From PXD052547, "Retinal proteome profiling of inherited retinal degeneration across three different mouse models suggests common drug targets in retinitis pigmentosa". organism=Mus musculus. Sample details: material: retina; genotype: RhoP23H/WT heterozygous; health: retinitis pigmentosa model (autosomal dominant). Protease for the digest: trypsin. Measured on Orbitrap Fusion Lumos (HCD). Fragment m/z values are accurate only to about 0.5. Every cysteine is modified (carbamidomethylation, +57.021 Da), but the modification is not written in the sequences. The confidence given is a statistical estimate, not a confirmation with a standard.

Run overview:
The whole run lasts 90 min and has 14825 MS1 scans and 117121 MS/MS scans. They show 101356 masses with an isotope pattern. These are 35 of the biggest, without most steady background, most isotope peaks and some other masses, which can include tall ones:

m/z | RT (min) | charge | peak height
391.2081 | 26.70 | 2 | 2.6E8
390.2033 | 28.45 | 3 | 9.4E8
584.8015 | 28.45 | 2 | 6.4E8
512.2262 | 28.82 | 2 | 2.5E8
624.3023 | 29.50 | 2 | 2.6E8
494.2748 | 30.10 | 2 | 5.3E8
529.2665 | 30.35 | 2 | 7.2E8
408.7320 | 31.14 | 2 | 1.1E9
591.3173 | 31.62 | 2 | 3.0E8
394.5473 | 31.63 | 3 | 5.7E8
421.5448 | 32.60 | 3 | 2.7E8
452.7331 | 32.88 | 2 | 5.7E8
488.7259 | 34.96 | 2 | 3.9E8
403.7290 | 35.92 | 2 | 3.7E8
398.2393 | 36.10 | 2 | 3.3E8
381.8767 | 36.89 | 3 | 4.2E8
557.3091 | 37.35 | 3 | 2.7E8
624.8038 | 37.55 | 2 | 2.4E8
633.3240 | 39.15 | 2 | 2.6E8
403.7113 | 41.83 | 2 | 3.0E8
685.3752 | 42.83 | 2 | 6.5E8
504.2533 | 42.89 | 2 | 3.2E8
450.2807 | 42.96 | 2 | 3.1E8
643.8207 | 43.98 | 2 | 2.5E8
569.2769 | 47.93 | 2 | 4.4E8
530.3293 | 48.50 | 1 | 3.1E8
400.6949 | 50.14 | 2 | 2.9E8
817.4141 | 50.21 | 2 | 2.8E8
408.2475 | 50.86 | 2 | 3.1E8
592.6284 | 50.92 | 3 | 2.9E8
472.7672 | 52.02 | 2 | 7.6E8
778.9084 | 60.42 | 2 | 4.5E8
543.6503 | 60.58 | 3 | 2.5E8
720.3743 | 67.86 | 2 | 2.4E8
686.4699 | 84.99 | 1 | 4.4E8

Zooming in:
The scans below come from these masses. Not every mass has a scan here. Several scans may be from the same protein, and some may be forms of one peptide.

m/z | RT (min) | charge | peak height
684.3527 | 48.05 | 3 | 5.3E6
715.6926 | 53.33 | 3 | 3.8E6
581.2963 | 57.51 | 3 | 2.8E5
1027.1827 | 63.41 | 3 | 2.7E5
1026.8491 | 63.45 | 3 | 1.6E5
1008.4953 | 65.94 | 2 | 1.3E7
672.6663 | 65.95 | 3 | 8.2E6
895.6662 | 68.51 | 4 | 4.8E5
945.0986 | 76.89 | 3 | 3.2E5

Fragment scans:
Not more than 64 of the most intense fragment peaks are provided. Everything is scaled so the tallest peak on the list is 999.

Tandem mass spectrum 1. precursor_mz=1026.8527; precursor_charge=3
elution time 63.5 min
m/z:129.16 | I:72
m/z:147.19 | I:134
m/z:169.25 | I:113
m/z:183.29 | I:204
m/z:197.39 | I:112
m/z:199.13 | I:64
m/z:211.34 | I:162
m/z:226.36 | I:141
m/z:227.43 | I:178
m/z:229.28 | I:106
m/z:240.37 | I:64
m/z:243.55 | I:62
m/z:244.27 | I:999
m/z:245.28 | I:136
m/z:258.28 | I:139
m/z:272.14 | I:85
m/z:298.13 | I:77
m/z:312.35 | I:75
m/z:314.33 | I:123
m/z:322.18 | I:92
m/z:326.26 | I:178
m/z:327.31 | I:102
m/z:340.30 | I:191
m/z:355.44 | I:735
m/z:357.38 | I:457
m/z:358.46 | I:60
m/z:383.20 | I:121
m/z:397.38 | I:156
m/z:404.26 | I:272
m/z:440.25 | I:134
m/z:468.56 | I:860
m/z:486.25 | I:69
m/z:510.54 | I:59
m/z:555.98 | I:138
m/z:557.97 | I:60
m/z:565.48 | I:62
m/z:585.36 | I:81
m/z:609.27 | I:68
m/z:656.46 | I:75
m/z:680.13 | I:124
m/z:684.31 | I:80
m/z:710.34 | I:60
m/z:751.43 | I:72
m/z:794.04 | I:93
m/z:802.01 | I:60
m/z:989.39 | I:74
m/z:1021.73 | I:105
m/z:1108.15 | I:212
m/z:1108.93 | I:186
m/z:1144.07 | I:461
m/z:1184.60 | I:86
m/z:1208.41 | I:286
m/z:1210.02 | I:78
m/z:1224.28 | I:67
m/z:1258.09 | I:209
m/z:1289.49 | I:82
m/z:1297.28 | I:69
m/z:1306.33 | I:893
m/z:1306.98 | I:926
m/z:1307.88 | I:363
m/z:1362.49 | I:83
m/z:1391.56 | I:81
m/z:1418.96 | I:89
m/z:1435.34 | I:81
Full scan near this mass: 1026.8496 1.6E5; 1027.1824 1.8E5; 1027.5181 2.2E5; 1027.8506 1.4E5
Candidate sequences:
1. LPEQPVEAPSEIADSSMTRPQESLELPK [90%]
Protein: Protein SON (Son, Q9QX47)
Peak annotations: 147.19 -> y1, 244.27 -> y2, 357.38 -> y3, 486.25 -> y4, 802.01 -> y14++, 1108.15 -> y20++, 1208.41 -> y22++, 1258.09 -> y23++, 1306.33 -> y24++, 989.39 -> y27+++, 211.34 -> b2, 340.30 -> b3, 565.48 -> b5, 397.38 -> b7++, 129.16 -> y1-H2O, 322.18 -> b3-H2O, 183.29 -> a2, 312.35 -> a3, 358.46 -> y3 isotope

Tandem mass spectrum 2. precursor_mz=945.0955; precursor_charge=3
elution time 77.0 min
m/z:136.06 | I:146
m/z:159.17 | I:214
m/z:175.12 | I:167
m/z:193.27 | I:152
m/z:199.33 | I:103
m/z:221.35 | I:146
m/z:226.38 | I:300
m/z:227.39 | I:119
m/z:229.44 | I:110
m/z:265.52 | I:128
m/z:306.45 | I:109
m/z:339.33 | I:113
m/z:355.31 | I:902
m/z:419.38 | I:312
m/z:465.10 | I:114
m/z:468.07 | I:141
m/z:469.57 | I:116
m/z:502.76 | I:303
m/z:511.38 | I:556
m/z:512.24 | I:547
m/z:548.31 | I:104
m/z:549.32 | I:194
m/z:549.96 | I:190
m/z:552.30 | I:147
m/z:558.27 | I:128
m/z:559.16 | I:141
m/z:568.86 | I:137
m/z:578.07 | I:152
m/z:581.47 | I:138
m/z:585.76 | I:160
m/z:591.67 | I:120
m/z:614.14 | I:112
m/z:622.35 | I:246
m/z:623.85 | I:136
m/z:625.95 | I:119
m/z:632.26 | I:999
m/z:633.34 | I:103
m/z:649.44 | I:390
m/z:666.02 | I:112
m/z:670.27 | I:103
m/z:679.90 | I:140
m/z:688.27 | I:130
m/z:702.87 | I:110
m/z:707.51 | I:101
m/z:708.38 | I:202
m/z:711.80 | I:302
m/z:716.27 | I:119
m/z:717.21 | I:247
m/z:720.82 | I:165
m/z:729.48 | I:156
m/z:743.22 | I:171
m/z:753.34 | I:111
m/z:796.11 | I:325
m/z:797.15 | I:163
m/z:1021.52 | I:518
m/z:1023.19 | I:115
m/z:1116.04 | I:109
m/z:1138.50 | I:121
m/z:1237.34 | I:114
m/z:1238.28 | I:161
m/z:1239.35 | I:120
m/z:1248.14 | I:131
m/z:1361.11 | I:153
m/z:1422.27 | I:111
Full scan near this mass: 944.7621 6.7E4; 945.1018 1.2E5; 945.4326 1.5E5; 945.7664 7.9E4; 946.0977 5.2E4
Candidate sequences:
1. LDWSHNFTNM[Oxidation]LGYTDPQFTELMR selected as M+1 [65%]
2. LDWSHNFTN[Deamidated]M[Oxidation]LGYTDPQFTELMR [20%]
Protein: Citrate synthase, mitochondrial (Cs, Q9CZU6)
Peak annotations for the leading candidate: 175.12 -> y1, 419.38 -> y3, 548.31 -> y4, 649.44 -> y5, 796.11 -> y6, 1021.52 -> y8, 511.38 -> y8++, 568.86 -> y9++, 729.48 -> y12++, 753.34 -> b6, 558.27 -> b9++, 688.27 -> b11++, 717.21 -> b12++, 632.26 -> b10++ or y5-NH3, 136.06 -> immonium Y, 159.17 -> immonium W, 797.15 -> y6 isotope

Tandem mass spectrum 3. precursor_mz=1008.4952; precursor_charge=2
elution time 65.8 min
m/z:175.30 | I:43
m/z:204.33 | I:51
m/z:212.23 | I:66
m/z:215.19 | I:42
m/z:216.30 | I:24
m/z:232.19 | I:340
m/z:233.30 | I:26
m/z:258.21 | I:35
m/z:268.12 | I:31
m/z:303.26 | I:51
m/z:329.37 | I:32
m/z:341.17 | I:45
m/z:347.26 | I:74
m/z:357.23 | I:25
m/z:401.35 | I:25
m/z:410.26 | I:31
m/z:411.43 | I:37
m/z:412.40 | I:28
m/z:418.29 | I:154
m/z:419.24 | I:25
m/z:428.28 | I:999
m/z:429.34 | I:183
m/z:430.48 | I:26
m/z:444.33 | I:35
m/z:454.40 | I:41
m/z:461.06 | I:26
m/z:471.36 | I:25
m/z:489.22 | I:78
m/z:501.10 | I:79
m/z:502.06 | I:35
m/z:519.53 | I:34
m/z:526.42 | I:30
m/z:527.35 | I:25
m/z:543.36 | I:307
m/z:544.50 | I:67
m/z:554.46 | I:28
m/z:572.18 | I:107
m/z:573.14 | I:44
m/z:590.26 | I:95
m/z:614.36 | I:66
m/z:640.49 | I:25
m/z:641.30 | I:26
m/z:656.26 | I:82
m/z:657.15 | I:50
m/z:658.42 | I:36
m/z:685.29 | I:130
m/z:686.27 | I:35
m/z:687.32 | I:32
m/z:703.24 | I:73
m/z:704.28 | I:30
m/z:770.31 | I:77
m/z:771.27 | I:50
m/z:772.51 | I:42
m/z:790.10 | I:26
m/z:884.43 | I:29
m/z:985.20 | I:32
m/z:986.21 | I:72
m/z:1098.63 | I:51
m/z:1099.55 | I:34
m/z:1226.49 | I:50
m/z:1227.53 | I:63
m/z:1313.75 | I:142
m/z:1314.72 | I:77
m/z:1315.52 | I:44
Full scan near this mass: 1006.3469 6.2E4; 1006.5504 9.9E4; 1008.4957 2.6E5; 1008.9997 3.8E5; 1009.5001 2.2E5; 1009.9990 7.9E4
Candidate sequences:
1. ACADATLSQITNNIDPVGR [99%]
Protein: Guanine nucleotide-binding protein G(I)/G(S)/G(T) subunit beta-1 (Gnb1, P62874)
Peak annotations: 175.30 -> y1, 232.19 -> y2, 428.28 -> y4, 543.36 -> y5, 656.26 -> y6, 770.31 -> y7, 884.43 -> y8, 1098.63 -> y10, 1313.75 -> y12, 303.26 -> b3, 418.29 -> b4, 489.22 -> b5, 590.26 -> b6, 703.24 -> b7, 215.19 -> y2-NH3, 410.26 -> y4-H2O, 572.18 -> b6-H2O, 685.29 -> b7-H2O, 419.24 -> b4 isotope, 429.34 -> y4 isotope, 544.50 -> y5 isotope, 573.14 -> b6-H2O isotope, 686.27 -> b7-H2O isotope, 704.28 -> b7 isotope, 1099.55 -> y10 isotope, 1314.72 -> y12 isotope

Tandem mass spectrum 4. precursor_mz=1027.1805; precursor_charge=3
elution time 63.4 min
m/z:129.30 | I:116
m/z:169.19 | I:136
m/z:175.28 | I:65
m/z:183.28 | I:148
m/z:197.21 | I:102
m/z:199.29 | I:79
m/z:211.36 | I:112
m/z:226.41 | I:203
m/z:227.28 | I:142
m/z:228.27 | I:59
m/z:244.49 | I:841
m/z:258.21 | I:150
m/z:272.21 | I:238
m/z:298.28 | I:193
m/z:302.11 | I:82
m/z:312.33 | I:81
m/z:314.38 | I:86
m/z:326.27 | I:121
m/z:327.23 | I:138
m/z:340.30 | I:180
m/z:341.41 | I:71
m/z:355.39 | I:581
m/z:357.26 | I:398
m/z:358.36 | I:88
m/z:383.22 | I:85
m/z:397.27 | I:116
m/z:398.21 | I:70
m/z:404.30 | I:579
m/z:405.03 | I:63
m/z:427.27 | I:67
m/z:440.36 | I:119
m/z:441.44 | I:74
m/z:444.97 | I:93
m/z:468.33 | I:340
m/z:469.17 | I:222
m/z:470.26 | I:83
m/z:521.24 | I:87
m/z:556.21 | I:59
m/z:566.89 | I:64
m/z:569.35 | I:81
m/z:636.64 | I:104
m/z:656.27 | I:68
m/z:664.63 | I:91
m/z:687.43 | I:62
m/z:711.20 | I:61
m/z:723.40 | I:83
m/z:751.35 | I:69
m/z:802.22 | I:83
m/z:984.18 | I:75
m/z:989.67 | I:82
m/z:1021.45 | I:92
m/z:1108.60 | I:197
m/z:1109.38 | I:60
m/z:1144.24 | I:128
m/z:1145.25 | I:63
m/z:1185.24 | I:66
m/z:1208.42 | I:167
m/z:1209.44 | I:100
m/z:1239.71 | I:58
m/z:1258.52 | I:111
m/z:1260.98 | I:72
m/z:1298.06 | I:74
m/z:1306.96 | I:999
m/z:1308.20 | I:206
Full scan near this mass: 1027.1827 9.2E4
Candidate sequences:
1. LPEQPVEAPSEIADSSMTRPQ[Deamidated]ESLELPK [25%]
Protein: Protein SON (Son, Q9QX47), if the peptide is right
Peak annotations: 244.49 -> y2, 357.26 -> y3, 1108.60 -> y20++, 1144.24 -> y21++, 1258.52 -> y23++, 1306.96 -> y24++, 989.67 -> y27+++, 211.36 -> b2, 340.30 -> b3, 468.33 -> b4, 664.63 -> b6, 129.30 -> y1-H2O, 183.28 -> a2, 312.33 -> a3, 440.36 -> a4, 1021.45 -> precursor-H2O+++, 358.36 -> y3 isotope

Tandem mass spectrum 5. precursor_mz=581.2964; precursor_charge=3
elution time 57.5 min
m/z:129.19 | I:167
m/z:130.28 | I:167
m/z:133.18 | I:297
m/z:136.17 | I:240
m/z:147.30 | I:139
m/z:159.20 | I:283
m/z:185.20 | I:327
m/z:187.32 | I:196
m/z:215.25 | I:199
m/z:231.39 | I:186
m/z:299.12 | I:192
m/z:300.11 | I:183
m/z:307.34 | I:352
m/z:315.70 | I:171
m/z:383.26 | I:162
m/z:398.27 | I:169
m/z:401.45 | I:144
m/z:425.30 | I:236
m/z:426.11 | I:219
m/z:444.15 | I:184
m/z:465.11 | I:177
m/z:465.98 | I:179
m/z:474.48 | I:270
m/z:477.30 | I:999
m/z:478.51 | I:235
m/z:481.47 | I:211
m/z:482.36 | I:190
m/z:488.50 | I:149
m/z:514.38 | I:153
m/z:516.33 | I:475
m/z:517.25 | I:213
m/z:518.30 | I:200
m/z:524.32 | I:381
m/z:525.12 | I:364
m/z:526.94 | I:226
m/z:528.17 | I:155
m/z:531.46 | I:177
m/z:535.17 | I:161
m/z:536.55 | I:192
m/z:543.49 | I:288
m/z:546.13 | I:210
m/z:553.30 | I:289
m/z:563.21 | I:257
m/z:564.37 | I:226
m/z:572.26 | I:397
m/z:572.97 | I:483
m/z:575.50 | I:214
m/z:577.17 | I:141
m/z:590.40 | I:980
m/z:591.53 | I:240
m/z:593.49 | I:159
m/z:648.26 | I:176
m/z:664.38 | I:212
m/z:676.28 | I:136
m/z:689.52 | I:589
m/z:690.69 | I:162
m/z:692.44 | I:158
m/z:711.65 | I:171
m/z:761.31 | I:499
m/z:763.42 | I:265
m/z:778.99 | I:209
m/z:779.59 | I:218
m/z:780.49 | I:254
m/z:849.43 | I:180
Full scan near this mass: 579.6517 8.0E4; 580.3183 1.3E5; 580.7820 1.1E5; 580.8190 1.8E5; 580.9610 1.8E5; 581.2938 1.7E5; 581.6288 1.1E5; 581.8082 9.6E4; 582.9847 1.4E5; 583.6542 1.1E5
Candidate sequences: unassigned

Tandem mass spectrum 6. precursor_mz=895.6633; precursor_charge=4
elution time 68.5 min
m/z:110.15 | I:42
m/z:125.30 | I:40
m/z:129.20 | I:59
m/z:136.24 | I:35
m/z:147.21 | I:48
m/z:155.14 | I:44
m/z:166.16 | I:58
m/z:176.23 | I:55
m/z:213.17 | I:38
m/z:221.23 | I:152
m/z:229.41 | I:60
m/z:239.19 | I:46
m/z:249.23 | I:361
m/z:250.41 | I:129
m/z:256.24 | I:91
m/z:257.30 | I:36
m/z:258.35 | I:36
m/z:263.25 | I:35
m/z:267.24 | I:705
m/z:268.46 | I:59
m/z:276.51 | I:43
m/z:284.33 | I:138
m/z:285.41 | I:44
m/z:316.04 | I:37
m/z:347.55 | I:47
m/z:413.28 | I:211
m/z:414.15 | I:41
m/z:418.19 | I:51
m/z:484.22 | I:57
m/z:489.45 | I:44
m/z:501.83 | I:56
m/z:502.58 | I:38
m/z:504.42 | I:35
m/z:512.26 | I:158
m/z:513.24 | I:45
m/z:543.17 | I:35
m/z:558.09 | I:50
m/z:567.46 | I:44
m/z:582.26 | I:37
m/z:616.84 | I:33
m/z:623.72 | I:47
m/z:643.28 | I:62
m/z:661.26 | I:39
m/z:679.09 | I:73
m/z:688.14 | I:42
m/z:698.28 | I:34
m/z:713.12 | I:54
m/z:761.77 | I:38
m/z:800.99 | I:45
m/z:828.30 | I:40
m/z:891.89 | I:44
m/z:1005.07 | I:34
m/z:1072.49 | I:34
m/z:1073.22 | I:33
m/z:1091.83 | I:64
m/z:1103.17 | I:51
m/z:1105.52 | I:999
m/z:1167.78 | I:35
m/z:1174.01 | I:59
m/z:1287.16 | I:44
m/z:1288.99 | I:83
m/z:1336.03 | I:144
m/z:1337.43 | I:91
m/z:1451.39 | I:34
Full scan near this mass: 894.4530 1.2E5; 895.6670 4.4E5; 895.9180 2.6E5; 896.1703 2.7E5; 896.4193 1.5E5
Candidate sequences:
1. EHPWEVMPDLYFYRDPEEIEKEEQ[Deamidated]AAAEK [75%]
2. EHPWEVMPDLYFYRDPEEIEKEEQAAAEK selected as M+1 [5%]
Protein: Small ribosomal subunit protein uS2 (Rpsa, P14206), if the peptide is right
Peak annotations for the leading candidate: 147.21 -> y1, 418.19 -> y4, 489.45 -> y5, 1336.03 -> y22++, 1451.39 -> y24++, 1105.52 -> y27+++, 267.24 -> b2, 1103.17 -> b17++, 1167.78 -> b18++, 1288.99 -> b20++, 249.23 -> b2-H2O, 661.26 -> b5-H2O, 239.19 -> a2, 110.15 -> immonium H, 136.24 -> immonium Y

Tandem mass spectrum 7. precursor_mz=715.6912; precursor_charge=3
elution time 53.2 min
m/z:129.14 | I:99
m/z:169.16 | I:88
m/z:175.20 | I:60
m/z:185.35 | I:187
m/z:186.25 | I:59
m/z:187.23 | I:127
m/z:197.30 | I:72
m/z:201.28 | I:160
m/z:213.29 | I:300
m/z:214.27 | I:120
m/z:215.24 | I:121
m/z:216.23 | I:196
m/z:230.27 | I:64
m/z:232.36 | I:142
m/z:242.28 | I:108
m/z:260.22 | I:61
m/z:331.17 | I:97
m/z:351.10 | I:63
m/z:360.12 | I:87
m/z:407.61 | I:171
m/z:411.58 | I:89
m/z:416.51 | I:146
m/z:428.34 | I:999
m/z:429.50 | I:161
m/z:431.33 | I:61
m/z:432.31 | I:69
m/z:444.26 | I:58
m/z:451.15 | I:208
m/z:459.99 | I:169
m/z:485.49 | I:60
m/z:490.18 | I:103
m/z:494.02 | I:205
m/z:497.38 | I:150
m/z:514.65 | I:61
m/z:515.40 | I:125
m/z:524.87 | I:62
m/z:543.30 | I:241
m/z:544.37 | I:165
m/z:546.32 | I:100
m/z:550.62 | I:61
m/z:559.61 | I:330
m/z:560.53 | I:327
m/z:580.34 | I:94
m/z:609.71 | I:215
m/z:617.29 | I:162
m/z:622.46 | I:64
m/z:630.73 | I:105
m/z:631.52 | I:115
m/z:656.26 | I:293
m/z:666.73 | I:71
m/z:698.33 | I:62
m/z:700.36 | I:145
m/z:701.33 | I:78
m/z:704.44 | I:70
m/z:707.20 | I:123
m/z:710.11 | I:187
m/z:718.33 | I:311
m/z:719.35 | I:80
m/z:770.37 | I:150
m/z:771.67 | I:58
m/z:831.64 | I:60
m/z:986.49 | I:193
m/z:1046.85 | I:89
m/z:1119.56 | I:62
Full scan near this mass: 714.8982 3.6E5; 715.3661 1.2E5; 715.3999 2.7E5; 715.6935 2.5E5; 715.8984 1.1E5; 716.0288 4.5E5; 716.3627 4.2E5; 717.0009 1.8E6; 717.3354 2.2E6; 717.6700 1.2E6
Relative to scan 3, the neutral mass is about 129.08 Da heavier. Recurring here: scan 3's y1, y4, y5, y6 and y7.
Candidate sequences:
1. KACADATLSQITN[Deamidated]NIDPVGR [65%]
2. KACADATLSQITNN[Deamidated]IDPVGR [25%]
Protein: Guanine nucleotide-binding protein G(I)/G(S)/G(T) subunit beta-1 (Gnb1, P62874)
Peak annotations for the leading candidate: 175.20 -> y1, 331.17 -> y3, 428.34 -> y4, 543.30 -> y5, 656.26 -> y6, 770.37 -> y7, 986.49 -> y9, 494.02 -> y9++, 431.33 -> b4, 216.23 -> b4++, 546.32 -> b5, 617.29 -> b6, 718.33 -> b7, 416.51 -> b8++, 459.99 -> b9++, 580.34 -> b11++, 630.73 -> b12++, 700.36 -> b7-H2O, 360.12 -> b3 or b7++, 429.50 -> y4 isotope, 719.35 -> b7 isotope

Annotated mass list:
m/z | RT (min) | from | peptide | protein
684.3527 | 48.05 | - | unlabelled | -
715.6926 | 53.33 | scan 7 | KACADATLSQITN[Deamidated]NIDPVGR (site uncertain) | Gnb1
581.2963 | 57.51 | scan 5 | unlabelled | -
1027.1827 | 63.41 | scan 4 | LPEQPVEAPSEIADSSMTRPQ[Deamidated]ESLELPK (only a guess) | Son, if the peptide is right
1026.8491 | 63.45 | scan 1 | LPEQPVEAPSEIADSSMTRPQESLELPK | Son
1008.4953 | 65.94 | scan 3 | ACADATLSQITNNIDPVGR | Gnb1
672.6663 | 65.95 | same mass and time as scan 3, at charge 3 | ACADATLSQITNNIDPVGR | Gnb1
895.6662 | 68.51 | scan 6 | EHPWEVMPDLYFYRDPEEIEKEEQ[Deamidated]AAAEK (uncertain) | Rpsa, if the peptide is right
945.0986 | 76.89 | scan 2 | LDWSHNFTNM[Oxidation]LGYTDPQFTELMR selected as M+1 (modification uncertain) | Cs

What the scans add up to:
- Scans 3 and 7: 2 peptides of Guanine nucleotide-binding protein G(I)/G(S)/G(T) subunit beta-1 (Gnb1, P62874). These scans cover residues 23-42 of its 340 residues.